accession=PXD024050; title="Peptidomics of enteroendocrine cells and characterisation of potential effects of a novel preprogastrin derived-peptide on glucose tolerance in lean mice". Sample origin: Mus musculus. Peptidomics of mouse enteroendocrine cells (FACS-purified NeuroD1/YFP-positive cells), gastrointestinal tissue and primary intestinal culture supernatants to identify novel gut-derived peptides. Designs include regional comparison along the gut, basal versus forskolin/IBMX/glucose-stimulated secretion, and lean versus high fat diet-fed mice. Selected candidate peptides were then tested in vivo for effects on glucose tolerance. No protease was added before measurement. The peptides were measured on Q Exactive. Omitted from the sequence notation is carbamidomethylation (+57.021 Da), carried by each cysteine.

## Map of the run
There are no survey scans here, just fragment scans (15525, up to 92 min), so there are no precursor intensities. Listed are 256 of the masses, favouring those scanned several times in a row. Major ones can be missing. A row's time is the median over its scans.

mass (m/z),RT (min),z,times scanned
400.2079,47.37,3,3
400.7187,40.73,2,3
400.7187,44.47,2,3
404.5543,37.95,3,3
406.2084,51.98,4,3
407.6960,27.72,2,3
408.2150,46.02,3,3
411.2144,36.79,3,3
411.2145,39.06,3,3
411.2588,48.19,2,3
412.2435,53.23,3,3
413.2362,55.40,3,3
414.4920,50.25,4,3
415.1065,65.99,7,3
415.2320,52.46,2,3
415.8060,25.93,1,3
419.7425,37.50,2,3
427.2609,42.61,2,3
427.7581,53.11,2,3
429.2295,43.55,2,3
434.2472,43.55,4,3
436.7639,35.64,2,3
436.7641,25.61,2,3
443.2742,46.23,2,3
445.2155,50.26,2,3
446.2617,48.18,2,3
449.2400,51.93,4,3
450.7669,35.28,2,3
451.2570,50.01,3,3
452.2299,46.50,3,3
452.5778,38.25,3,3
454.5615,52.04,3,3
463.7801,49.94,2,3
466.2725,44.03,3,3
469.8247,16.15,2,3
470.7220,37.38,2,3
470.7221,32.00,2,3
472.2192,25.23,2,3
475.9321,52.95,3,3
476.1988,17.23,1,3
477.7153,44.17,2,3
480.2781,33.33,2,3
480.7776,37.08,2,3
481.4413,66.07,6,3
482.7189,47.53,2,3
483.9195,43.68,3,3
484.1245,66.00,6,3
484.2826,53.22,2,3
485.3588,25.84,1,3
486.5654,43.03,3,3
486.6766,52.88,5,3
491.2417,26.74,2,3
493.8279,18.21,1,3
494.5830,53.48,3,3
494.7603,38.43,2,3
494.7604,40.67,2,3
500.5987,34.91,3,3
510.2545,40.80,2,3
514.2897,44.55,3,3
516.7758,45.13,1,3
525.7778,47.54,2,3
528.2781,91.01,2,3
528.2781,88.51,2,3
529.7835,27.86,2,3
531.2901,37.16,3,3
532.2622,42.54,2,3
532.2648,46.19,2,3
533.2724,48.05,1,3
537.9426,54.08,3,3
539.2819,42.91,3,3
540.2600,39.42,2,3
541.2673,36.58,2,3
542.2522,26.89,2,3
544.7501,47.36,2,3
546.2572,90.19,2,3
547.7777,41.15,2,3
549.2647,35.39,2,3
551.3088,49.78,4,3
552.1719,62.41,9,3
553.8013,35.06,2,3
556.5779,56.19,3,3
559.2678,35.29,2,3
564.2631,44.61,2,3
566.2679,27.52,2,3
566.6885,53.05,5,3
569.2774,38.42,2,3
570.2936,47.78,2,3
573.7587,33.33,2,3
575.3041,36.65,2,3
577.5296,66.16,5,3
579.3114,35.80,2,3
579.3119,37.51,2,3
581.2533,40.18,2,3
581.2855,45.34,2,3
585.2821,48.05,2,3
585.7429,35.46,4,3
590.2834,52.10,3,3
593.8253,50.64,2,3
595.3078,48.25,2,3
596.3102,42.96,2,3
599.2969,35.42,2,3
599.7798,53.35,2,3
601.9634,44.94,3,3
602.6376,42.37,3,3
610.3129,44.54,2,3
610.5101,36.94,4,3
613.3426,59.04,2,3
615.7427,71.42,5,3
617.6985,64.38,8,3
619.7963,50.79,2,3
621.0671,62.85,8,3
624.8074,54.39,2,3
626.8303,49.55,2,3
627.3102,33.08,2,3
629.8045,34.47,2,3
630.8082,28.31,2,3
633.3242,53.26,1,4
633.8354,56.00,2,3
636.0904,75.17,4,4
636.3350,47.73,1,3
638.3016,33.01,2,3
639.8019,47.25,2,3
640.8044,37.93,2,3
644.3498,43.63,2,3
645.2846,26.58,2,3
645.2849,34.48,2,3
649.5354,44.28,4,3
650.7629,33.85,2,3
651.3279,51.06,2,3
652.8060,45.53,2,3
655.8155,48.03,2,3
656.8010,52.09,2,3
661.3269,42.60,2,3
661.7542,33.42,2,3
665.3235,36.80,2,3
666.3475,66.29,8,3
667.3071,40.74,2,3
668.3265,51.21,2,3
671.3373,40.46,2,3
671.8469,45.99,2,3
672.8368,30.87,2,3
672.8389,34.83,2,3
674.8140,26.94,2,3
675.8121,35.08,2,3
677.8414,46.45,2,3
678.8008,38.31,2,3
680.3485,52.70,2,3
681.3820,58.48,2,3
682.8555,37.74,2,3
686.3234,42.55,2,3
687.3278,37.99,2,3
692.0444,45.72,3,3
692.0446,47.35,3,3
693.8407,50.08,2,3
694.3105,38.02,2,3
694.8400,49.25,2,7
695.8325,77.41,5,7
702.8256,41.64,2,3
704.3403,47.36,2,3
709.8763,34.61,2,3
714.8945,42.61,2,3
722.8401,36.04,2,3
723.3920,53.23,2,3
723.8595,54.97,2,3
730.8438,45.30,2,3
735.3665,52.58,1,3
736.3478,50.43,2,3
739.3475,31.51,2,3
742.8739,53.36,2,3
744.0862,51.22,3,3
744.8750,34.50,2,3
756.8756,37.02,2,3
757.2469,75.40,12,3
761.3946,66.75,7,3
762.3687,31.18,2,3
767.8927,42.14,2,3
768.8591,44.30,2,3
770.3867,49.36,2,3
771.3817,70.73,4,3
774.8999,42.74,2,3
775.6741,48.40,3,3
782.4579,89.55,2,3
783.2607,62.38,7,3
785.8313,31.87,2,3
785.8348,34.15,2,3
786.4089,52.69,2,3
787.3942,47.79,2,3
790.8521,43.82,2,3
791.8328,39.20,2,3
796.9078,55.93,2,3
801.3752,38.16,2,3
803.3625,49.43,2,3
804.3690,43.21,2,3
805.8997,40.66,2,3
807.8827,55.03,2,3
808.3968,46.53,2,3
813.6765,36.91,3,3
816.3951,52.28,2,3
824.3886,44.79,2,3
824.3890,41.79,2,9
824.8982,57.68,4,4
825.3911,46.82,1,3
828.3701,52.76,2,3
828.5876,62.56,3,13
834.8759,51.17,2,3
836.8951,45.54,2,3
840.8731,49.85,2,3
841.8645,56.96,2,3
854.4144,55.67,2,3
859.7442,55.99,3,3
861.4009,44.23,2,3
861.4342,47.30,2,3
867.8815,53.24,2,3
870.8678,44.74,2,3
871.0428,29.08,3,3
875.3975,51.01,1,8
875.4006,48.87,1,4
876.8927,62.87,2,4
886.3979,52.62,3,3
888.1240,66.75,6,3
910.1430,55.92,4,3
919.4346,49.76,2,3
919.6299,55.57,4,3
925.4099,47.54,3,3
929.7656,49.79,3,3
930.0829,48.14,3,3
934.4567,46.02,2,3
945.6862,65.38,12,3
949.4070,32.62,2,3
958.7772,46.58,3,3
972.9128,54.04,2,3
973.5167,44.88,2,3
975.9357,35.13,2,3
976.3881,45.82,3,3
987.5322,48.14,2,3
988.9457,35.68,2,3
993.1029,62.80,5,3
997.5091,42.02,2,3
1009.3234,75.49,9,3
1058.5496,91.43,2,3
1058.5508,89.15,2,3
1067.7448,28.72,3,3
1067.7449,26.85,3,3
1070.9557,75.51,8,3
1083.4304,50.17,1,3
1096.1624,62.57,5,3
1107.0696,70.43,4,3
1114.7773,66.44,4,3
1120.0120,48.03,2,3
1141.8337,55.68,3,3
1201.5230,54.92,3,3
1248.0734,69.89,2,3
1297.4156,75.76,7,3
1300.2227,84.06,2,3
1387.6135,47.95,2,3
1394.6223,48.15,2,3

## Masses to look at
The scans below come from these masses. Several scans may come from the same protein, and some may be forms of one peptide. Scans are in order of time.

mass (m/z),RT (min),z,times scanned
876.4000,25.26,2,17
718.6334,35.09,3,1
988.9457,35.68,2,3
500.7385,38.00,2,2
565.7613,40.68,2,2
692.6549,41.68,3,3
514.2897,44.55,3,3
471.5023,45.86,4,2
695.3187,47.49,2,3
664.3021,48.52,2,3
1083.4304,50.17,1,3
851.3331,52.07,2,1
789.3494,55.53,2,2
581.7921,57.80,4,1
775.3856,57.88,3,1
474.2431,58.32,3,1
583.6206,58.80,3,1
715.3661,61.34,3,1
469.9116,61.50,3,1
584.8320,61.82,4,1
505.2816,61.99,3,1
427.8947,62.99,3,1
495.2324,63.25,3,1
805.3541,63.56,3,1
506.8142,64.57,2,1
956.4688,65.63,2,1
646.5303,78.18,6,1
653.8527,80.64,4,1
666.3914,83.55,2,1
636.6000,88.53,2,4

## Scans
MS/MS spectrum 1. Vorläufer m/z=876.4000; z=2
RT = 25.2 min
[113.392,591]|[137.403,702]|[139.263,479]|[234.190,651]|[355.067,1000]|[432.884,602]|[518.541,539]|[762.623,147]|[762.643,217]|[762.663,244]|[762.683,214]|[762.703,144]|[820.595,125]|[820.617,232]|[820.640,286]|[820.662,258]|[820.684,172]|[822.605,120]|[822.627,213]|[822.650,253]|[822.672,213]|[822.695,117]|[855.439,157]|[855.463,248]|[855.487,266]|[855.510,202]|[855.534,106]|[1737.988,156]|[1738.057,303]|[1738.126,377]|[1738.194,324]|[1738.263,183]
Fragment ions: nothing assigned
Top candidate: no peptide assigned

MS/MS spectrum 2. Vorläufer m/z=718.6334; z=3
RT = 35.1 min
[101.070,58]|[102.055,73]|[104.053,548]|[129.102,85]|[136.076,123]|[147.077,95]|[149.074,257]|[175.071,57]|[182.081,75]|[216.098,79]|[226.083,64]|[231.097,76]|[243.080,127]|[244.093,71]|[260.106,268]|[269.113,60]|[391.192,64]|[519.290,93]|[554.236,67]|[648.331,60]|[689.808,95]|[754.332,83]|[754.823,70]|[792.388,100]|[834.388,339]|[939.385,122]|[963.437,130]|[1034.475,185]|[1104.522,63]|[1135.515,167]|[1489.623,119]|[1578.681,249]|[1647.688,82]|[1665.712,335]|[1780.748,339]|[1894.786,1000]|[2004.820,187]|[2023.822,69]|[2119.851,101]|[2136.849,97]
Fragment ions:
| m/z | ion |
|---|---|
| 391.192 | y3+ |
| 519.290 | y4+ |
| 648.331 | y5+ |
| 834.388 | y7+ |
| 963.437 | y8+ |
| 1034.475 | y9+ |
| 1135.515 | y10+ |
| 689.808 | y12++ |
| 754.332 | y13++ |
| 1578.681 | y14+ |
| 1665.712 | y15+ |
| 1780.748 | y16+ |
| 1894.786 | y17+ |
| 260.106 | b2+ |
| 1489.623 | y13-H2O+ |
| 1647.688 | y15-H2O+ |
| 939.385 | y17-NH3++ |
| 2004.820 | y18-H2O+ |
| 243.080 | b2-NH3+ |
| 216.098 | int EN-CO |
| 226.083 | int EN-H2O |
| 231.097 | int ET |
| 244.093 | int EN |
| 101.070 | immonium Q |
| 102.055 | immonium E |
| 104.053 | immonium M |
Top candidate: MQNDSAENETAEGEEKRES (99%)

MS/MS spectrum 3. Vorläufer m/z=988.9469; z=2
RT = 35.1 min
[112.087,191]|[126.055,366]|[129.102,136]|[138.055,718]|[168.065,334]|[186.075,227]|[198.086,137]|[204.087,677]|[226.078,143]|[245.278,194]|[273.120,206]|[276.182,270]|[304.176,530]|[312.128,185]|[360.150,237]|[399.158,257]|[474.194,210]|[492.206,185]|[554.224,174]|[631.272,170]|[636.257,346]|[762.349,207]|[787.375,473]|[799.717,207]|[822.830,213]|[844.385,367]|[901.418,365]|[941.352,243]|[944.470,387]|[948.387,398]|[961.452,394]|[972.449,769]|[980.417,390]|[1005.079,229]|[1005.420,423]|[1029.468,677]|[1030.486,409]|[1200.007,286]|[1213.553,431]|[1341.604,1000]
Fragment ions:
| m/z | ion |
|---|---|
| 492.206 | y7+ |
| 636.257 | y9+ |
| 948.387 | y12+ |
| 1005.420 | y13+ |
| 304.176 | b2+ |
| 787.375 | b7+ |
| 844.385 | b8+ |
| 901.418 | b9+ |
| 972.449 | b10+ |
| 1029.468 | b11+ |
| 1213.553 | b13+ |
| 1341.604 | b14+ |
| 360.150 | y5-H2O+ |
| 474.194 | y7-H2O+ |
| 276.182 | a2+ |
| 980.417 | precursor-NH3++ |
| 112.087 | immonium R-NH3 |
Top candidate: RFPSGNQGGAGPSQGSGGGTGGS (90%)

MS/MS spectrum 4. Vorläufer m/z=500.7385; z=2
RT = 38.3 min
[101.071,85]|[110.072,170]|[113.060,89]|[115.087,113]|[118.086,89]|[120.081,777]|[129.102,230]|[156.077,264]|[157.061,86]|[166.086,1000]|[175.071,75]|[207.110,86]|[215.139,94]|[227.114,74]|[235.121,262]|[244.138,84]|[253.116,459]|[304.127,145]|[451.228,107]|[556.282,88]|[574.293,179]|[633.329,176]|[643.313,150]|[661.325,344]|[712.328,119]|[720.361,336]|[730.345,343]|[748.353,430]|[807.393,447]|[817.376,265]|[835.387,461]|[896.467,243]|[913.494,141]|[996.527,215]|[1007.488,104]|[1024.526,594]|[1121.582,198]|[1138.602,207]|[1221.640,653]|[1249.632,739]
Fragment ions: nothing assigned
Top candidate: none found

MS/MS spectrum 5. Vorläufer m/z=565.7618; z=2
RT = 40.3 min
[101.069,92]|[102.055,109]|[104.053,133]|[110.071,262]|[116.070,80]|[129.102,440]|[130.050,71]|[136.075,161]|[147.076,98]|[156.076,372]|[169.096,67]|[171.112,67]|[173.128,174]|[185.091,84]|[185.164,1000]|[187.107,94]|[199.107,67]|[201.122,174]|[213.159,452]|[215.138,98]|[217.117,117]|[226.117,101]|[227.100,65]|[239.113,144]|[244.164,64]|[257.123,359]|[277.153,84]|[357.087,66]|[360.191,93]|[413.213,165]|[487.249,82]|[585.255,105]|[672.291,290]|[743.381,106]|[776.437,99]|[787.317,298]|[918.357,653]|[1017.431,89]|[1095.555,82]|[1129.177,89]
Fragment ions:
| m/z | ion |
|---|---|
| 156.076 | y1+ |
| 257.123 | y2+ |
| 413.213 | y4+ |
| 585.255 | y6+ |
| 672.291 | y7+ |
| 787.317 | y8+ |
| 918.357 | y9+ |
| 1017.431 | y10+ |
| 213.159 | b2+ |
| 239.113 | y2-H2O+ |
| 185.164 | a2+ |
| 173.128 | int VT-CO |
| 201.122 | int VT |
| 104.053 | immonium M |
| 110.071 | immonium H |
Top candidate: IVMDSGDGVTH (99%)

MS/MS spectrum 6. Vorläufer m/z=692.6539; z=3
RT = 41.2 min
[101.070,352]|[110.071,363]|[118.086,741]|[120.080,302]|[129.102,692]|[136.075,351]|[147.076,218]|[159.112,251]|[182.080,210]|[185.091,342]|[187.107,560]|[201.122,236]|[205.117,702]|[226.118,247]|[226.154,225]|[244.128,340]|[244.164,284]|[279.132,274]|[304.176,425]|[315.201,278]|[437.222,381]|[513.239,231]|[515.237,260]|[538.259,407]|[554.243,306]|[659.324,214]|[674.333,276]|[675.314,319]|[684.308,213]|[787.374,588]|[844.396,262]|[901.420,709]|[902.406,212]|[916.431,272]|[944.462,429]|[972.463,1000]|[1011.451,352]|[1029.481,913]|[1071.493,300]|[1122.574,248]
Compared with scan 3, this peptide measures about 99.06 Da heavier. Recurring here: scan 3's b2+, b7+, b8+, b9+, b10+ and b11+.
Fragment ions:
| m/z | ion |
|---|---|
| 118.086 | y1+ |
| 205.117 | y2+ |
| 304.176 | b2+ |
| 201.122 | b3++ |
| 659.324 | b6+ |
| 787.374 | b7+ |
| 844.396 | b8+ |
| 901.420 | b9+ |
| 972.463 | b10+ |
| 1029.481 | b11+ |
| 515.237 | b11++ |
| 187.107 | y2-H2O+ |
| 244.128 | y3-H2O+ |
| 944.462 | a10+ |
| 185.091 | int PS |
| 226.118 | int AGP |
| 101.070 | immonium Q |
| 120.080 | immonium F |
Top candidate: RFPSGNQGGAGPSQGSGGGTGGSV (90%)

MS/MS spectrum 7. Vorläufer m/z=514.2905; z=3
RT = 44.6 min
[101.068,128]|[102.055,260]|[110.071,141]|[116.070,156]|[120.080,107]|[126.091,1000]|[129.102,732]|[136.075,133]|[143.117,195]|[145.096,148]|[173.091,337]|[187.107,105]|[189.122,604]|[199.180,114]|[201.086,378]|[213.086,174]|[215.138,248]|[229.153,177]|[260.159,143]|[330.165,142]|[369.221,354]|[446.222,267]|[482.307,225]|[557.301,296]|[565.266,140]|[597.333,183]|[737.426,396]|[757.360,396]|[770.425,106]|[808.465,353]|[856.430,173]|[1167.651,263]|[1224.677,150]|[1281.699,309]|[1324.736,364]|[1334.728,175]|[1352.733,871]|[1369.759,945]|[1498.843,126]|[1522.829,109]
Fragment ions: nothing assigned
Top candidate: unassigned

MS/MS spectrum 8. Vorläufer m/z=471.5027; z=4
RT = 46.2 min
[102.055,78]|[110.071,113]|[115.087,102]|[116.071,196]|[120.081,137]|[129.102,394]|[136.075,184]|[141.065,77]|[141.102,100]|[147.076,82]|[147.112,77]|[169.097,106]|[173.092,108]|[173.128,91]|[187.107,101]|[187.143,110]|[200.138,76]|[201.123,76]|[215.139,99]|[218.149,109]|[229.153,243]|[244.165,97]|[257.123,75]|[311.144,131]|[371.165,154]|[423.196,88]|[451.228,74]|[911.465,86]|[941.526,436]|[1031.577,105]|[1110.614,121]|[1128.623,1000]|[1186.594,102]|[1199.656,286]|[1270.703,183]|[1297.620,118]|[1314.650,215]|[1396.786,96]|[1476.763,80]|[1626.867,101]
Fragment ions:
| m/z | ion |
|---|---|
| 147.112 | y1+ |
| 218.149 | y2+ |
| 1031.577 | y9+ |
| 1128.623 | y10+ |
| 1199.656 | y11+ |
| 1270.703 | y12+ |
| 1626.867 | y16+ |
| 257.123 | b4+ |
| 129.102 | y1-H2O+ |
| 200.138 | y2-H2O+ |
| 201.123 | y2-NH3+ |
| 1110.614 | y10-H2O+ |
| 423.196 | b6-H2O+ |
| 102.055 | immonium E |
Top candidate: GGAAPSTAAAPAEEKKVEAK (90%)

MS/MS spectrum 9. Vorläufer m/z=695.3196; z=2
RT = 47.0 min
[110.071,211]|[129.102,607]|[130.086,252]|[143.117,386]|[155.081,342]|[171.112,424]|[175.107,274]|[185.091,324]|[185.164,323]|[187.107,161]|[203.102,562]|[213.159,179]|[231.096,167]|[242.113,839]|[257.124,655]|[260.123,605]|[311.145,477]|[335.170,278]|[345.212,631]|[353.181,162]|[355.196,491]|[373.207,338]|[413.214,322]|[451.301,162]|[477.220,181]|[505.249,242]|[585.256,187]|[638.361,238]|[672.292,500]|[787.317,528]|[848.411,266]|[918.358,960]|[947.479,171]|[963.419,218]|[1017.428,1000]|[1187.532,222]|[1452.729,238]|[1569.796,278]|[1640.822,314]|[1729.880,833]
Against scan 5, this peptide measures about 259.12 Da heavier. Shared peaks include scan 5's y2+, y4+, y6+, y7+, y8+, y9+ and y10+.
Fragment ions:
| m/z | ion |
|---|---|
| 257.124 | y2+ |
| 413.214 | y4+ |
| 585.256 | y6+ |
| 672.292 | y7+ |
| 787.317 | y8+ |
| 918.358 | y9+ |
| 1017.428 | y10+ |
| 1187.532 | y12+ |
| 203.102 | b2+ |
| 260.123 | b3+ |
| 373.207 | b4+ |
| 185.091 | b2-H2O+ |
| 242.113 | b3-H2O+ |
| 355.196 | b4-H2O+ |
| 175.107 | a2+ |
| 345.212 | a4+ |
| 143.117 | int GI-CO |
| 171.112 | int GI |
| 185.164 | int IV-CO |
| 213.159 | int IV |
| 110.071 | immonium H |
Top candidate: TTGIVMDSGDGVTH (99%)

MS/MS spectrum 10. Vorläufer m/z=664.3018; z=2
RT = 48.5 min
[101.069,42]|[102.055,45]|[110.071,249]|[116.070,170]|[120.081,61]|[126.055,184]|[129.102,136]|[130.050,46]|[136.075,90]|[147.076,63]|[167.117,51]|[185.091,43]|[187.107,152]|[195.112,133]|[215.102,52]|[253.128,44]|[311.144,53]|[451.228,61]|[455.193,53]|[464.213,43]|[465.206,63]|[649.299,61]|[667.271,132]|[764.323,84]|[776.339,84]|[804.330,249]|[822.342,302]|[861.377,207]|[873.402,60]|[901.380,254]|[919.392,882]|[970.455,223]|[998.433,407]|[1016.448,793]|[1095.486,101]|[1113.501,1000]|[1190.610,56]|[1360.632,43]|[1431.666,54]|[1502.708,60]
Fragment ions:
| m/z | ion |
|---|---|
| 116.070 | y1+ |
| 253.128 | y2+ |
| 465.206 | y4+ |
| 822.342 | y7+ |
| 919.392 | y8+ |
| 1016.448 | y9+ |
| 1113.501 | y10+ |
| 215.102 | b2+ |
| 804.330 | y7-H2O+ |
| 901.380 | y8-H2O+ |
| 998.433 | y9-H2O+ |
| 1095.486 | y10-H2O+ |
| 187.107 | a2+ |
| 167.117 | int PP-CO |
| 195.112 | int PP |
| 455.193 | int PPME |
| 649.299 | int PPPPME |
| 667.271 | int PPMEPD |
| 102.055 | immonium E |
| 110.071 | immonium H |
Top candidate: DVPPPPMEPDHP (99%)

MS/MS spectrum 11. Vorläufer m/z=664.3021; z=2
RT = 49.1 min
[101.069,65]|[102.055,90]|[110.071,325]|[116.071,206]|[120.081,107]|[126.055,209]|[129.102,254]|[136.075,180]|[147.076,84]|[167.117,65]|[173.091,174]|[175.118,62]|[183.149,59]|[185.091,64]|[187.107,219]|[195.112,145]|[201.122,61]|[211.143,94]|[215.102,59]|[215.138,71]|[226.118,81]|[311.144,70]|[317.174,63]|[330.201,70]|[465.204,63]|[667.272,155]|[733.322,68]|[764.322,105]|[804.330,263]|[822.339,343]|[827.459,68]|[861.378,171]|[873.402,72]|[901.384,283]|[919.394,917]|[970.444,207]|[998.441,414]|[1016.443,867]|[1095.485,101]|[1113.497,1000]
Same precursor as scan 10. Recurring here: that scan's b2+, y1+, y4+, y7+, y8+, y9+ and y10+.
Fragment ions:
| m/z | ion |
|---|---|
| 116.071 | y1+ |
| 465.204 | y4+ |
| 822.339 | y7+ |
| 919.394 | y8+ |
| 1016.443 | y9+ |
| 1113.497 | y10+ |
| 215.102 | b2+ |
| 804.330 | y7-H2O+ |
| 901.384 | y8-H2O+ |
| 998.441 | y9-H2O+ |
| 1095.485 | y10-H2O+ |
| 187.107 | a2+ |
| 167.117 | int PP-CO |
| 195.112 | int PP |
| 667.272 | int PPMEPD |
| 102.055 | immonium E |
| 110.071 | immonium H |
Top candidate: DVPPPPMEPDHP (99%)

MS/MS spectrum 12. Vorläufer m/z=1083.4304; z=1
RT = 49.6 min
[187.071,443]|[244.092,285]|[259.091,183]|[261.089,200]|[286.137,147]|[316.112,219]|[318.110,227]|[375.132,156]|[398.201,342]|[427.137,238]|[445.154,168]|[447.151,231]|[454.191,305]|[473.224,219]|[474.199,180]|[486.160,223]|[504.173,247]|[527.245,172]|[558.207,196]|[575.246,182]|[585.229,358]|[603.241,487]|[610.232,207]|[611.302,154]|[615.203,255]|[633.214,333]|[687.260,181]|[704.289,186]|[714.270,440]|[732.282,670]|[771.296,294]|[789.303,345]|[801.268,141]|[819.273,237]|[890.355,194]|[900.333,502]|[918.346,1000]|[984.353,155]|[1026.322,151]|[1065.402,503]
Fragment ions:
| m/z | ion |
|---|---|
| 610.232 | y5+ |
| 984.353 | y9+ |
| 286.137 | b3+ |
| 474.199 | b5+ |
| 603.241 | b6+ |
| 732.282 | b7+ |
| 789.303 | b8+ |
| 918.346 | b9+ |
| 585.229 | b6-H2O+ |
| 714.270 | b7-H2O+ |
| 771.296 | b8-H2O+ |
| 900.333 | b9-H2O+ |
| 575.246 | a6+ |
| 704.289 | a7+ |
| 890.355 | a9+ |
| 187.071 | int GE |
| 244.092 | int GEG |
| 259.091 | int EE |
| 261.089 | int ME |
| 316.112 | int EEG |
| 318.110 | int EGM |
| 375.132 | int GEGM |
| 445.154 | int EEGE |
| 447.151 | int EGME |
Top candidate: VGEGMEEGEF (99%)

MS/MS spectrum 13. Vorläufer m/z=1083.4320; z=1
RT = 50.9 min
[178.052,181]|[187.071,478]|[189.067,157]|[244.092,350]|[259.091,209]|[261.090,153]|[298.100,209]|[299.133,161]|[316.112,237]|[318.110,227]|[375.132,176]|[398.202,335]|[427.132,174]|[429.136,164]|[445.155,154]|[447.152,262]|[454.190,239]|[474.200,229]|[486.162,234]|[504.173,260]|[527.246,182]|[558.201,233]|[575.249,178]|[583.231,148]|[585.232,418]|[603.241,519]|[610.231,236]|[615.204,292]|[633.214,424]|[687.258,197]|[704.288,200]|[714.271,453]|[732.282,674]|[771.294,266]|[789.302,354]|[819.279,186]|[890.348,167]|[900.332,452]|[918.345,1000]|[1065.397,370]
The same precursor as scan 12. The peaks in common include scan 12's b5+, b6+, b7+, b8+, b9+ and y5+.
Fragment ions:
| m/z | ion |
|---|---|
| 610.231 | y5+ |
| 474.200 | b5+ |
| 603.241 | b6+ |
| 732.282 | b7+ |
| 789.302 | b8+ |
| 918.345 | b9+ |
| 585.232 | b6-H2O+ |
| 714.271 | b7-H2O+ |
| 771.294 | b8-H2O+ |
| 900.332 | b9-H2O+ |
| 575.249 | a6+ |
| 704.288 | a7+ |
| 890.348 | a9+ |
| 244.092 | int GEG |
| 298.100 | int EEG-H2O |
| 316.112 | int EEG |
| 318.110 | int EGM |
| 375.132 | int GEGM |
| 445.155 | int EEGE |
| 447.152 | int EGME |
Top candidate: VGEGMEEGEF (99%)

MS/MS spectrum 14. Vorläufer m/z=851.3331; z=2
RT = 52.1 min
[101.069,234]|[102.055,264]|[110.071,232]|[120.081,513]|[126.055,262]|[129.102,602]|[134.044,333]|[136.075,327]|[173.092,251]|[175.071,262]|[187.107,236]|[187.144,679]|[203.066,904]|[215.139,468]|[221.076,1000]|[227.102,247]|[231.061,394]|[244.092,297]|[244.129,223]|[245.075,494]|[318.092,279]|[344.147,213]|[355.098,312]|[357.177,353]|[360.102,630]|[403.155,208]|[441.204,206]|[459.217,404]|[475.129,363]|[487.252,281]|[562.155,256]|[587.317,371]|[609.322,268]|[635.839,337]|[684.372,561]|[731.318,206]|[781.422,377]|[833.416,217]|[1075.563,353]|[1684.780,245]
Fragment ions:
| m/z | ion |
|---|---|
| 134.044 | y1+ |
| 221.076 | y2+ |
| 215.139 | b2+ |
| 487.252 | b5+ |
| 731.318 | b7+ |
| 203.066 | y2-H2O+ |
| 318.092 | y3-H2O+ |
| 562.155 | y5-H2O+ |
| 187.144 | a2+ |
| 344.147 | int LDD |
| 360.102 | int DDE |
| 475.129 | int DDED |
| 102.055 | immonium E |
| 136.075 | immonium Y |
Top candidate: TLSNAEDYLDDEDSD (90%)

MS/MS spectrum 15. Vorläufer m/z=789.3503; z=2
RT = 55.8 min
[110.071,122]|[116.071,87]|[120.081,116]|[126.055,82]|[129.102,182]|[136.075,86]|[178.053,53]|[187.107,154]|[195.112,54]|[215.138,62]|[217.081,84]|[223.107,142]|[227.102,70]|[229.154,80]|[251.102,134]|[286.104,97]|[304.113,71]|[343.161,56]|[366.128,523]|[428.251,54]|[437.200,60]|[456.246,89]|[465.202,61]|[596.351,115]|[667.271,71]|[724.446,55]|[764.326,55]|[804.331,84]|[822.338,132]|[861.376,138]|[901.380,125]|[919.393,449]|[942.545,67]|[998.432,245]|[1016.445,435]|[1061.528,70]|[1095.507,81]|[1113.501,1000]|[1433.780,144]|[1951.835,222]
Against scan 11, this peptide measures about 250.10 Da heavier. Shared peaks include scan 11's y1+, y7+, y8+ and y9+. Shifted by that mass: that scan's b2+ to 465.202 (b4+ here).
Fragment ions:
| m/z | ion |
|---|---|
| 116.071 | y1+ |
| 822.338 | y7+ |
| 919.393 | y8+ |
| 1016.445 | y9+ |
| 251.102 | b2+ |
| 366.128 | b3+ |
| 465.202 | b4+ |
| 1113.501 | b10+ |
| 804.331 | y7-H2O+ |
| 901.380 | y8-H2O+ |
| 998.432 | y9-H2O+ |
| 1095.507 | y10-H2O+ |
| 223.107 | a2+ |
| 437.200 | a4+ |
| 195.112 | int PP |
| 227.102 | int EP |
| 667.271 | int PPMEPD |
| 110.071 | immonium H |
| 136.075 | immonium Y |
Top candidate: SYDVPPPPMEPDHP (99%)

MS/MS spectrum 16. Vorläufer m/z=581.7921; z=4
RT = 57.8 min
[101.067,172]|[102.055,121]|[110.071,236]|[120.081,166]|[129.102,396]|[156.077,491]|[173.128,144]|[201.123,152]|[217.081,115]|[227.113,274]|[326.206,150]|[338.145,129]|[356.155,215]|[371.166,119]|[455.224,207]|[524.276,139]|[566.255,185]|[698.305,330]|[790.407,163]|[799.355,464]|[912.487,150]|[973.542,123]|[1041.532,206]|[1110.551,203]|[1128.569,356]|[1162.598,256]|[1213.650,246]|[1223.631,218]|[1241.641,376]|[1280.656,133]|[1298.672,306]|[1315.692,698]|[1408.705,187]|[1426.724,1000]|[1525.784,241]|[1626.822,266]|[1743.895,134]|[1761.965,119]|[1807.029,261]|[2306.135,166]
Fragment ions:
| m/z | ion |
|---|---|
| 156.077 | y1+ |
| 227.113 | y2+ |
| 356.155 | y3+ |
| 455.224 | y4+ |
| 698.305 | y6+ |
| 799.355 | y7+ |
| 912.487 | b7+ |
| 1041.532 | b8+ |
| 1128.569 | b9+ |
| 1241.641 | b10+ |
| 1298.672 | b11+ |
| 1426.724 | b12+ |
| 1525.784 | b13+ |
| 1626.822 | b14+ |
| 338.145 | y3-H2O+ |
| 566.255 | y5-NH3+ |
| 1110.551 | b9-H2O+ |
| 1223.631 | b10-H2O+ |
| 1280.656 | b11-H2O+ |
| 1408.705 | b12-H2O+ |
| 1213.650 | a10+ |
| 173.128 | int SL-CO |
| 201.123 | int SL |
| 217.081 | int ES |
| 102.055 | immonium E |
| 110.071 | immonium H |
Top candidate: LRQKQEEESLGQVTDQVEAH (99%)

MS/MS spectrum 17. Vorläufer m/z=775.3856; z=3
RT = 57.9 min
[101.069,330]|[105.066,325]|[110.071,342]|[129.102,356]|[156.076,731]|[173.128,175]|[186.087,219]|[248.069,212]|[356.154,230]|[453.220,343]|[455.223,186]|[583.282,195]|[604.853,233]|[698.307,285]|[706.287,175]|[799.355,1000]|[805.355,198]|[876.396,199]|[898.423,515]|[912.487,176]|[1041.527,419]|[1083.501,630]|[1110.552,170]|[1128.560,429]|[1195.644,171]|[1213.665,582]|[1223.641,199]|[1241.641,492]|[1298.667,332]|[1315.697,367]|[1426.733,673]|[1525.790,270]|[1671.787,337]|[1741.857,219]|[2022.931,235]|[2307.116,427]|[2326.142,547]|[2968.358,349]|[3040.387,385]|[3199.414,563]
The same neutral mass as scan 16, at another charge and at about the same time. The peaks in common include scan 16's b11+, b12+, b13+, y1+, y3+, y4+, y6+ and y7+.
Fragment ions:
| m/z | ion |
|---|---|
| 156.076 | y1+ |
| 356.154 | y3+ |
| 455.223 | y4+ |
| 583.282 | y5+ |
| 698.307 | y6+ |
| 799.355 | y7+ |
| 898.423 | y8+ |
| 1083.501 | y10+ |
| 912.487 | b7+ |
| 1041.527 | b8+ |
| 1128.560 | b9+ |
| 1241.641 | b10+ |
| 1298.667 | b11+ |
| 1426.733 | b12+ |
| 1525.790 | b13+ |
| 1741.857 | b15+ |
| 1110.552 | b9-H2O+ |
| 1223.641 | b10-H2O+ |
| 186.087 | int GQ |
| 110.071 | immonium H |
Top candidate: LRQKQEEESLGQVTDQVEAH (99%)

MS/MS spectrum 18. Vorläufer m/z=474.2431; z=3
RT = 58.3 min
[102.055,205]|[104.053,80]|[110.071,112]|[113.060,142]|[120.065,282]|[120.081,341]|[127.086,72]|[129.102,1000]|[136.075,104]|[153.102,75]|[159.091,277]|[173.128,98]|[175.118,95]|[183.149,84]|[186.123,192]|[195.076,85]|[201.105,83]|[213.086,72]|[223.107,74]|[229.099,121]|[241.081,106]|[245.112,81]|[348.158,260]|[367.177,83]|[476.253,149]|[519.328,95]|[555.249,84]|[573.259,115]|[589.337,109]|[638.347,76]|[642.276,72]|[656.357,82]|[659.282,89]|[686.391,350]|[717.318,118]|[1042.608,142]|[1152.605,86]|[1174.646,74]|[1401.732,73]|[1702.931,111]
Fragment ions:
| m/z | ion |
|---|---|
| 120.065 | y1+ |
| 348.158 | y3+ |
| 476.253 | y4+ |
| 589.337 | y5+ |
| 686.391 | y6+ |
| 241.081 | b2-H2O+ |
| 717.318 | b7-H2O+ |
| 1152.605 | b11-H2O+ |
| 102.055 | a1+ |
| 104.053 | immonium M |
| 120.081 | immonium F |
Top candidate: EEGKFSGPLKPMT (90%)

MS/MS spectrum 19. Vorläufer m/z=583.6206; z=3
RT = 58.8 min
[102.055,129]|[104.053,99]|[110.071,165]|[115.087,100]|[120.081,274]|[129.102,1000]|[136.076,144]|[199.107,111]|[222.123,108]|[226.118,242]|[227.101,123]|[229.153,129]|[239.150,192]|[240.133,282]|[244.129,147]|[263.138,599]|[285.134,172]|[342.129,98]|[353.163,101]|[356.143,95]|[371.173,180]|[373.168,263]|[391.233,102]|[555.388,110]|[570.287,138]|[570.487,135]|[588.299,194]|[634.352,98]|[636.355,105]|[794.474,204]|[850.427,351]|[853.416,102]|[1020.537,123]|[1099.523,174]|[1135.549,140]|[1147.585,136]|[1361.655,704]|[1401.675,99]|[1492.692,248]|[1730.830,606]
Fragment ions:
| m/z | ion |
|---|---|
| 263.138 | y2+ |
| 391.233 | y3+ |
| 634.352 | y5+ |
| 850.427 | y7+ |
| 1020.537 | y9+ |
| 1135.549 | y10+ |
| 1361.655 | y12+ |
| 1492.692 | y13+ |
| 239.150 | b2-H2O+ |
| 240.133 | b2-NH3+ |
| 120.081 | b2-H2O++ |
| 371.173 | b3-NH3+ |
| 342.129 | int PED |
| 373.168 | int EDK |
| 102.055 | immonium E |
| 104.053 | immonium M |
Top candidate: QKMPEDGLSEDKKPF (99%)

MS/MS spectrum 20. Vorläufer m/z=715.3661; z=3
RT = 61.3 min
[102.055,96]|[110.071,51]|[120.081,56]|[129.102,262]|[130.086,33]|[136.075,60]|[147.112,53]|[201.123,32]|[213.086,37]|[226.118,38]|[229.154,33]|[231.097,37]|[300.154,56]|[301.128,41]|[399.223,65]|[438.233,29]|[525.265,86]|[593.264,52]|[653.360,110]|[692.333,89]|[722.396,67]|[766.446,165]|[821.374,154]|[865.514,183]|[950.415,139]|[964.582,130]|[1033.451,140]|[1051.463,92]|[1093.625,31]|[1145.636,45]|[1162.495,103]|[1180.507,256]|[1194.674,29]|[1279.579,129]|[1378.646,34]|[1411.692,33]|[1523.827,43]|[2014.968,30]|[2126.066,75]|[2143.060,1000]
Fragment ions:
| m/z | ion |
|---|---|
| 147.112 | y1+ |
| 438.233 | y3+ |
| 525.265 | y4+ |
| 653.360 | y5+ |
| 766.446 | y6+ |
| 865.514 | y7+ |
| 964.582 | y8+ |
| 1093.625 | y9+ |
| 1194.674 | y10+ |
| 593.264 | b5+ |
| 692.333 | b6+ |
| 821.374 | b7+ |
| 950.415 | b8+ |
| 1051.463 | b9+ |
| 1180.507 | b10+ |
| 1279.579 | b11+ |
| 1378.646 | b12+ |
| 129.102 | y1-H2O+ |
| 130.086 | y1-NH3+ |
| 1033.451 | b9-H2O+ |
| 1162.495 | b10-H2O+ |
| 213.086 | int ET-H2O |
| 231.097 | int ET |
| 102.055 | immonium E |
| 136.075 | immonium Y |
Top candidate: SGRYEVEETEVVIKSYQK (99%)

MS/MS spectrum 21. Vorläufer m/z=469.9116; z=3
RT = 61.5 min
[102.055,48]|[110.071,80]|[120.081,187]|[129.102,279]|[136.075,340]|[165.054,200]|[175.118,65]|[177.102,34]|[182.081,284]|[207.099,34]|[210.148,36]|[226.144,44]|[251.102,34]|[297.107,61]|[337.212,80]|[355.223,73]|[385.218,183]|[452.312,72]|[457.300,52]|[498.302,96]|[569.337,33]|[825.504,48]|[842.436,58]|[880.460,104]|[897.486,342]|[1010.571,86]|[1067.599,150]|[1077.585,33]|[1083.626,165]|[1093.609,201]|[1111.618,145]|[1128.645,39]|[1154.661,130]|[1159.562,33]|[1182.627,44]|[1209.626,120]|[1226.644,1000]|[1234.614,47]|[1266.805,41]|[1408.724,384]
Fragment ions:
| m/z | ion |
|---|---|
| 182.081 | y1+ |
| 297.107 | y2+ |
| 385.218 | b3+ |
| 498.302 | b4+ |
| 569.337 | b5+ |
| 897.486 | b8+ |
| 1010.571 | b9+ |
| 1111.618 | b10+ |
| 1226.644 | b11+ |
| 880.460 | b8-NH3+ |
| 1093.609 | b10-H2O+ |
| 1209.626 | b11-NH3+ |
| 1083.626 | a10+ |
| 136.075 | immonium Y |
Top candidate: RLDLAGRDLTDY (99%)

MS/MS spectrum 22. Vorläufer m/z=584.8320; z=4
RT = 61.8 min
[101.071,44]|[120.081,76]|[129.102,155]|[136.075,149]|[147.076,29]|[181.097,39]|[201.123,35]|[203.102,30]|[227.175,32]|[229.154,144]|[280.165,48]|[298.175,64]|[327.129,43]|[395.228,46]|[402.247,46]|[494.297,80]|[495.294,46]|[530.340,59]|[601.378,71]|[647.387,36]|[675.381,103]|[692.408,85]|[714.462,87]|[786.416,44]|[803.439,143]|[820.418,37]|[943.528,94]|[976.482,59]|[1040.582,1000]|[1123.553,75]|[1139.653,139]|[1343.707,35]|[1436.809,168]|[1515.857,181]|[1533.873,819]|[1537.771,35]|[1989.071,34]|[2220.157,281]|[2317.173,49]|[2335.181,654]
Fragment ions:
| m/z | ion |
|---|---|
| 402.247 | y3+ |
| 530.340 | y4+ |
| 601.378 | y5+ |
| 714.462 | y6+ |
| 943.528 | y9+ |
| 1040.582 | y10+ |
| 1139.653 | y11+ |
| 1436.809 | y14+ |
| 1533.873 | y15+ |
| 675.381 | b6+ |
| 803.439 | b7+ |
| 1515.857 | y15-H2O+ |
| 495.294 | b5-NH3+ |
| 786.416 | b7-NH3+ |
| 647.387 | a6+ |
| 201.123 | int TV |
| 280.165 | int PTV-H2O |
| 298.175 | int PTV |
| 327.129 | int PGGD |
| 395.228 | int PPTV |
| 494.297 | int PPTVV |
| 101.071 | immonium Q |
| 136.075 | immonium Y |
Top candidate: KVGINYQPPTVVPGGDLAKVQR (90%)

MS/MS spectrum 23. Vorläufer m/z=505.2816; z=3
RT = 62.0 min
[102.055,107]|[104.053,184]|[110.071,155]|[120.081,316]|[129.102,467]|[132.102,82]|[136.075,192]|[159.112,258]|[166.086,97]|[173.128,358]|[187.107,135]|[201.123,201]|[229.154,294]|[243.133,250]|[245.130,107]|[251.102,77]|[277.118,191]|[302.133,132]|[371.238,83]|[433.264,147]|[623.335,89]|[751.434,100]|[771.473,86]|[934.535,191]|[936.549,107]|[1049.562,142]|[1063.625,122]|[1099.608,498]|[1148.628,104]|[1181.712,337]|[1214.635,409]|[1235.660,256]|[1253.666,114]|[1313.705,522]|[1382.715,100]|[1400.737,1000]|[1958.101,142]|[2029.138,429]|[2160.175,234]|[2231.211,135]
Fragment ions:
| m/z | ion |
|---|---|
| 166.086 | y1+ |
| 623.335 | y5+ |
| 751.434 | y6+ |
| 936.549 | y8+ |
| 1099.608 | y9+ |
| 1214.635 | y10+ |
| 1313.705 | y11+ |
| 1400.737 | y12+ |
| 201.123 | b2+ |
| 277.118 | y2-H2O+ |
| 1382.715 | y12-H2O+ |
| 173.128 | a2+ |
| 159.112 | int SV-CO |
| 187.107 | int SV |
| 243.133 | int LE |
| 302.133 | int SVD |
| 102.055 | immonium E |
| 120.081 | immonium F |
| 136.075 | immonium Y |
Top candidate: LSVDYGKKSKLEF (99%)

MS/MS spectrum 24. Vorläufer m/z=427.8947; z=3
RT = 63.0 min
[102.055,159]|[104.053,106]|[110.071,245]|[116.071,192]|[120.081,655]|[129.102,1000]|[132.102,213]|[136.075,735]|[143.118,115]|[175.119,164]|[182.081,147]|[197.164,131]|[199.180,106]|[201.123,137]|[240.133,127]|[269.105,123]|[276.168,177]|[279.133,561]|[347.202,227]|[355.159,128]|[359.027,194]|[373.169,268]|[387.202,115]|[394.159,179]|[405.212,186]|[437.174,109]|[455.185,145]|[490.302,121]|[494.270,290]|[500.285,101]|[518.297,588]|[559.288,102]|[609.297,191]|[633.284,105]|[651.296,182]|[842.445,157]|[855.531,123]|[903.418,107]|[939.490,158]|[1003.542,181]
Fragment ions:
| m/z | ion |
|---|---|
| 182.081 | y1+ |
| 279.133 | y2+ |
| 394.159 | y3+ |
| 651.296 | y5+ |
| 276.168 | b2+ |
| 405.212 | b3+ |
| 518.297 | b4+ |
| 1003.542 | b8+ |
| 633.284 | y5-H2O+ |
| 387.202 | b3-H2O+ |
| 500.285 | b4-H2O+ |
| 490.302 | a4+ |
| 355.159 | int EKD-H2O |
| 373.169 | int EKD |
| 102.055 | immonium E |
| 120.081 | immonium F |
| 136.075 | immonium Y |
Top candidate: KFELLEKDPY (99%)

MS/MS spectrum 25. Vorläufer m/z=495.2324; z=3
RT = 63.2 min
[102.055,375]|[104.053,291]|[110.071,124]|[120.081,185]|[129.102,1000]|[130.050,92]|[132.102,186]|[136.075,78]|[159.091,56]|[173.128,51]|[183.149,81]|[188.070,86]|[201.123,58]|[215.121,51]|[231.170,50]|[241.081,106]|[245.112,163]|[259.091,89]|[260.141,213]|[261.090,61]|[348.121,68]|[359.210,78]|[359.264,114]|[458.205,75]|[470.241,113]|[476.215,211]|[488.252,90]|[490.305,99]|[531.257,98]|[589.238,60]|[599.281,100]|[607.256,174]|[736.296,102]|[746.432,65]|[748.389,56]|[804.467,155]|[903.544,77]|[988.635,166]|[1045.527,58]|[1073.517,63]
Fragment ions:
| m/z | ion |
|---|---|
| 132.102 | y1+ |
| 231.170 | y2+ |
| 359.264 | y3+ |
| 490.305 | y4+ |
| 748.389 | y6+ |
| 260.141 | b2+ |
| 476.215 | b4+ |
| 607.256 | b5+ |
| 736.296 | b6+ |
| 458.205 | b4-H2O+ |
| 348.121 | int MSE |
| 359.210 | int MKV |
| 488.252 | int EMKV |
| 102.055 | immonium E |
| 104.053 | immonium M |
Top candidate: KMSEMEEEMKVL (99%)

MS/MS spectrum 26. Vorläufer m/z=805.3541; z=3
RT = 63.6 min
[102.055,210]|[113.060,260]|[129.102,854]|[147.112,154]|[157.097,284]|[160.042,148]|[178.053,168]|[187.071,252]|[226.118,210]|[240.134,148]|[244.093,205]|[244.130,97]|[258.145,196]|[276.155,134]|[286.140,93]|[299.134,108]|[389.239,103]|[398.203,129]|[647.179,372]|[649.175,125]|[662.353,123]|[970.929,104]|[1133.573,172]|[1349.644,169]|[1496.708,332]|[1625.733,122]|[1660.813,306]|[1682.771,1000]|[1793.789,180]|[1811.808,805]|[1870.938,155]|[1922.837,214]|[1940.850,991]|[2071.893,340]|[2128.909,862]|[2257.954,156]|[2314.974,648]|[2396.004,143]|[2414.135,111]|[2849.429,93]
Against scan 12, this peptide measures about 1330.62 Da heavier. Shared peaks include scan 12's b3+. Moved by the same mass: that scan's y5+ to 1940.850 (y17+ here), y9+ to 2314.974 (y21+ here).
Fragment ions:
| m/z | ion |
|---|---|
| 147.112 | y1+ |
| 276.155 | y2+ |
| 389.239 | y3+ |
| 662.353 | y6+ |
| 1349.644 | y12+ |
| 1496.708 | y13+ |
| 1625.733 | y14+ |
| 1682.771 | y15+ |
| 1811.808 | y16+ |
| 1940.850 | y17+ |
| 970.929 | y17++ |
| 2071.893 | y18+ |
| 2128.909 | y19+ |
| 2257.954 | y20+ |
| 2314.974 | y21+ |
| 157.097 | b2+ |
| 286.140 | b3+ |
| 1793.789 | y16-H2O+ |
| 1922.837 | y17-H2O+ |
| 129.102 | a2+ |
| 258.145 | a3+ |
| 187.071 | int GE |
| 244.093 | int GEG |
| 102.055 | immonium E |
Top candidate: VGEGMEEGEFSEAREDMAALEK (99%)

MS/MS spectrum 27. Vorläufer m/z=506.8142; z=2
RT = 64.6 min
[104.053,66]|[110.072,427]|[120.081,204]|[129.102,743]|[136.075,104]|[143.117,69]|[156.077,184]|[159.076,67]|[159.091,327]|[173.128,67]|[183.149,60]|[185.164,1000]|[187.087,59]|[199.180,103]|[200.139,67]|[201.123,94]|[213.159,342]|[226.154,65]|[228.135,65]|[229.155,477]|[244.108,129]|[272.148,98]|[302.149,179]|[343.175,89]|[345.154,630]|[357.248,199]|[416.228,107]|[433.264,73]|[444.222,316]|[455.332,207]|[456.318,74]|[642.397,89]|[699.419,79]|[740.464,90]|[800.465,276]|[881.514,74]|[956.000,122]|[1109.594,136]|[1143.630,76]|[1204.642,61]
Fragment ions:
| m/z | ion |
|---|---|
| 229.155 | y2+ |
| 357.248 | y3+ |
| 456.318 | y4+ |
| 642.397 | y5+ |
| 699.419 | y6+ |
| 800.465 | y7+ |
| 213.159 | b2+ |
| 881.514 | b8+ |
| 185.164 | a2+ |
| 343.175 | int GWV |
| 345.154 | int TGW |
| 444.222 | int VTGW |
| 159.091 | immonium W |
Top candidate: LVTGWVKPI (99%)

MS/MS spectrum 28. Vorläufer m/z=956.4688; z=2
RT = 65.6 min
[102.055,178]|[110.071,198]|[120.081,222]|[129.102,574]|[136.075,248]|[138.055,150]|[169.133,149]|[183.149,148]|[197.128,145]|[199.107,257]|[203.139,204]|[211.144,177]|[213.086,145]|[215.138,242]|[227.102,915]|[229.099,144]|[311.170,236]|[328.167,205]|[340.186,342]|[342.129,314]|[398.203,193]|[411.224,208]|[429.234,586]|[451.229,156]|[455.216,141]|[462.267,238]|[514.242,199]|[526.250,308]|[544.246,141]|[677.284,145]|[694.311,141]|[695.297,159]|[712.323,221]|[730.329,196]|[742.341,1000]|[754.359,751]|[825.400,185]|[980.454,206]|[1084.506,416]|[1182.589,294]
Fragment ions:
| m/z | ion |
|---|---|
| 203.139 | y2+ |
| 429.234 | y4+ |
| 1182.589 | y11+ |
| 730.329 | b8+ |
| 411.224 | y4-H2O+ |
| 526.250 | y5-H2O+ |
| 754.359 | y7-H2O+ |
| 712.323 | b8-H2O+ |
| 311.170 | int PVN |
| 340.186 | int PEL |
| 342.129 | int DPE |
| 398.203 | int SPVN |
| 455.216 | int IDPE |
| 102.055 | immonium E |
Top candidate: SSPVNSSAPLAEDIDPELA (60%); or other (40%)

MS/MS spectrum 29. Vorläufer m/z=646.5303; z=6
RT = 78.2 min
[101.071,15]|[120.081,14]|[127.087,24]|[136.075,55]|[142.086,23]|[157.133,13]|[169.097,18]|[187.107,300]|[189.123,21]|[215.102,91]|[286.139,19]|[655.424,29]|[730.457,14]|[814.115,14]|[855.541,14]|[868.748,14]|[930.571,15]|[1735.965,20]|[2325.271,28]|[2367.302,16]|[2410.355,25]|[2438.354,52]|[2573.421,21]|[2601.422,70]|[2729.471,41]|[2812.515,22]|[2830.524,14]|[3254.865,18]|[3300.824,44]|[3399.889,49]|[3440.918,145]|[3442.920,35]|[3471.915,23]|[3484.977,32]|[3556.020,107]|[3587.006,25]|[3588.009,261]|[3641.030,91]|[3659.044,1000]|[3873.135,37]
Fragment ions: nothing assigned
Top candidate: no reliable match

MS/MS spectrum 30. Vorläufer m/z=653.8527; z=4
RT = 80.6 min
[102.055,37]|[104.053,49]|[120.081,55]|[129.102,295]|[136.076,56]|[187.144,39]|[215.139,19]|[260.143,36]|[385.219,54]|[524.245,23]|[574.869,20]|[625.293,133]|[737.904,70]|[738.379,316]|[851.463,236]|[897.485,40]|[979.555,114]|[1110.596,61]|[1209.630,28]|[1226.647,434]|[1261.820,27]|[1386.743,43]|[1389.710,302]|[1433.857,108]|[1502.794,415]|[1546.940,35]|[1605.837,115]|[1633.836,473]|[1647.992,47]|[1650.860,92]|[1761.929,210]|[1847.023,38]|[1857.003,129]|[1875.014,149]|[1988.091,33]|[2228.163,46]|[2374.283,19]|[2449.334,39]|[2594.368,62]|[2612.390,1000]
Relative to scan 21, the neutral mass is about 1204.67 Da heavier. Shared peaks include that scan's b3+, b8+ and b11+. Shifted by that mass: scan 21's y1+ to 1386.743 (y11+ here).
Fragment ions:
| m/z | ion |
|---|---|
| 524.245 | y4+ |
| 625.293 | y5+ |
| 738.379 | y6+ |
| 851.463 | y7+ |
| 979.555 | y8+ |
| 1110.596 | y9+ |
| 1386.743 | y11+ |
| 2228.163 | y19+ |
| 385.219 | b3+ |
| 897.485 | b8+ |
| 1226.647 | b11+ |
| 1389.710 | b12+ |
| 1502.794 | b13+ |
| 1633.836 | b14+ |
| 1761.929 | b15+ |
| 1875.014 | b16+ |
| 1988.091 | b17+ |
| 2374.283 | b20+ |
| 1209.630 | b11-NH3+ |
| 1857.003 | b16-H2O+ |
| 1605.837 | a14+ |
| 1847.023 | a16+ |
| 2612.390 | precursor+ |
| 187.144 | int LT-CO |
| 215.139 | int LT |
| 260.143 | int MK |
| 102.055 | immonium E |
| 104.053 | immonium M |
| 136.076 | immonium Y |
Top candidate: RLDLAGRDLTDYLMKILTERGY (99%)

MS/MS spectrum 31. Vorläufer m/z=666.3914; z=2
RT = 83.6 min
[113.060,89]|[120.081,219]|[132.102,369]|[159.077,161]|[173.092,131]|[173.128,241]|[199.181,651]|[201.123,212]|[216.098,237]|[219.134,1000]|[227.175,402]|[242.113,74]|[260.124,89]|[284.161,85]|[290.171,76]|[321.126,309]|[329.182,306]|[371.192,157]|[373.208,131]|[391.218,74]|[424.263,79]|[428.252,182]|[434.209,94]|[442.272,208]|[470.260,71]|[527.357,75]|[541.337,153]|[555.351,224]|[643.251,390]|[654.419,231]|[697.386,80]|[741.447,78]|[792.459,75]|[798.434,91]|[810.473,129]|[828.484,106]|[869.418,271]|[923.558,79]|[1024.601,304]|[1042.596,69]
Fragment ions:
| m/z | ion |
|---|---|
| 132.102 | y1+ |
| 219.134 | y2+ |
| 290.171 | y3+ |
| 391.218 | y4+ |
| 227.175 | b2+ |
| 555.351 | b5+ |
| 654.419 | b6+ |
| 741.447 | b7+ |
| 828.484 | b8+ |
| 201.123 | y2-H2O+ |
| 373.208 | y4-H2O+ |
| 810.473 | b8-H2O+ |
| 923.558 | b9-H2O+ |
| 1024.601 | b10-H2O+ |
| 199.181 | a2+ |
| 527.357 | a5+ |
| 159.077 | int AS |
| 173.092 | int TA |
| 216.098 | int SQ |
| 242.113 | int TAS-H2O |
| 260.124 | int TAS |
| 329.182 | int ISQ |
| 428.252 | int SQIV |
Top candidate: LISQIVSSITASL (99%)

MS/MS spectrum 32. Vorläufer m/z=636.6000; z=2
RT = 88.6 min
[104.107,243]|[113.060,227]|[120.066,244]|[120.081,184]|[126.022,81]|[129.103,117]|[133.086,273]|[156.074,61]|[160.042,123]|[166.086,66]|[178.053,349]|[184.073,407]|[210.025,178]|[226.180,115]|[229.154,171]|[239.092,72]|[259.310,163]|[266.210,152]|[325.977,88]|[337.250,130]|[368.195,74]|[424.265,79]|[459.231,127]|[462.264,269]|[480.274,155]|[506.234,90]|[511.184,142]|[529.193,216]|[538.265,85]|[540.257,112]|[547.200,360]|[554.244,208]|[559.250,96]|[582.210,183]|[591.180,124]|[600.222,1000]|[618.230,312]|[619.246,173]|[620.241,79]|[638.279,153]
Fragment ions: nothing assigned
Top candidate: unknown

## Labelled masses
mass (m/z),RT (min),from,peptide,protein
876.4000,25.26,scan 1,no label,-
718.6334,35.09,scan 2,MQNDSAENETAEGEEKRES,Cald1
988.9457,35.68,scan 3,RFPSGNQGGAGPSQGSGGGTGGS,Vcp
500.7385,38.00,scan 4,no label,-
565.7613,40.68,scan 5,IVMDSGDGVTH,Actb (or a close relative)
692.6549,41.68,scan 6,RFPSGNQGGAGPSQGSGGGTGGSV,Vcp
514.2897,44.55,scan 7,no label,-
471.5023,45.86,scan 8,GGAAPSTAAAPAEEKKVEAK,Rplp1
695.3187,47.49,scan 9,TTGIVMDSGDGVTH,Actb (or a close relative)
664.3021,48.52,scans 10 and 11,DVPPPPMEPDHP,Pgam1
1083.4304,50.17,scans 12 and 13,VGEGMEEGEF,Tuba1b (or a close relative)
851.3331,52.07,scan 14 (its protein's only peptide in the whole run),TLSNAEDYLDDEDSD,Ostf1 (rests on one peptide)
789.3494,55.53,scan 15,SYDVPPPPMEPDHP,Pgam1
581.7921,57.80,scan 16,LRQKQEEESLGQVTDQVEAH,Cald1
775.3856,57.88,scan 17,LRQKQEEESLGQVTDQVEAH,Cald1
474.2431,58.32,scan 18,EEGKFSGPLKPMT,Cdh17
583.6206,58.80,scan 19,QKMPEDGLSEDKKPF,Cald1
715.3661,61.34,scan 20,SGRYEVEETEVVIKSYQK,Cald1
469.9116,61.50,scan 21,RLDLAGRDLTDY,Actb (or a close relative)
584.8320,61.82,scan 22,KVGINYQPPTVVPGGDLAKVQR,Tuba1b (or a close relative)
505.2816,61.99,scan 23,LSVDYGKKSKLEF,Tuba1b (or a close relative)
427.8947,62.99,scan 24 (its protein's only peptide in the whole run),KFELLEKDPY,Mia2 (rests on one peptide)
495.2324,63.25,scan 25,KMSEMEEEMKVL,Ppp1r12b
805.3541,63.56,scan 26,VGEGMEEGEFSEAREDMAALEK,Tuba1b (or a close relative)
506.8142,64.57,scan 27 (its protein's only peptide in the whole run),LVTGWVKPI,Idh1 (rests on one peptide)
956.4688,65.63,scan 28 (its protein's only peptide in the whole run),SSPVNSSAPLAEDIDPELA (uncertain),"Hgs, if the peptide is right (rests on one peptide)"
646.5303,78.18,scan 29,no label,-
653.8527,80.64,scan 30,RLDLAGRDLTDYLMKILTERGY,Actb (or a close relative)
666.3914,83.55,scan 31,LISQIVSSITASL,Tuba1b (or a close relative)
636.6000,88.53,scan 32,no label,-

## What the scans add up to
- Scans 2, 16, 17, 19 and 20: 4 peptides of Caldesmon 1 (Cald1, E9QA15). These scans cover residues 50-69, 137-155, 157-174 and 596-610 of its 768 residues.
- Scans 3 and 6: 2 peptides of Transitional endoplasmic reticulum ATPase (Vcp, Q01853). These scans cover residues 772-795 of its 806 residues.
- Scans 5, 9, 21 and 30: 4 peptides of Actin, cytoplasmic 1 (Actb, P60710). These scans cover residues 148-161 and 177-198 of its 375 residues. Each could also come from a close relative.
- Scans 10, 11 and 15: 2 peptides of Phosphoglycerate mutase 1 (Pgam1, Q9DBJ1). These scans cover residues 118-131 of its 254 residues.
- Scans 12, 13, 22, 23, 26 and 31: 5 peptides of Tubulin alpha-1B chain (Tuba1b, P05213). These scans cover residues 157-169, 230-242, 352-373 and 409-430 of its 451 residues. Each could also come from a close relative.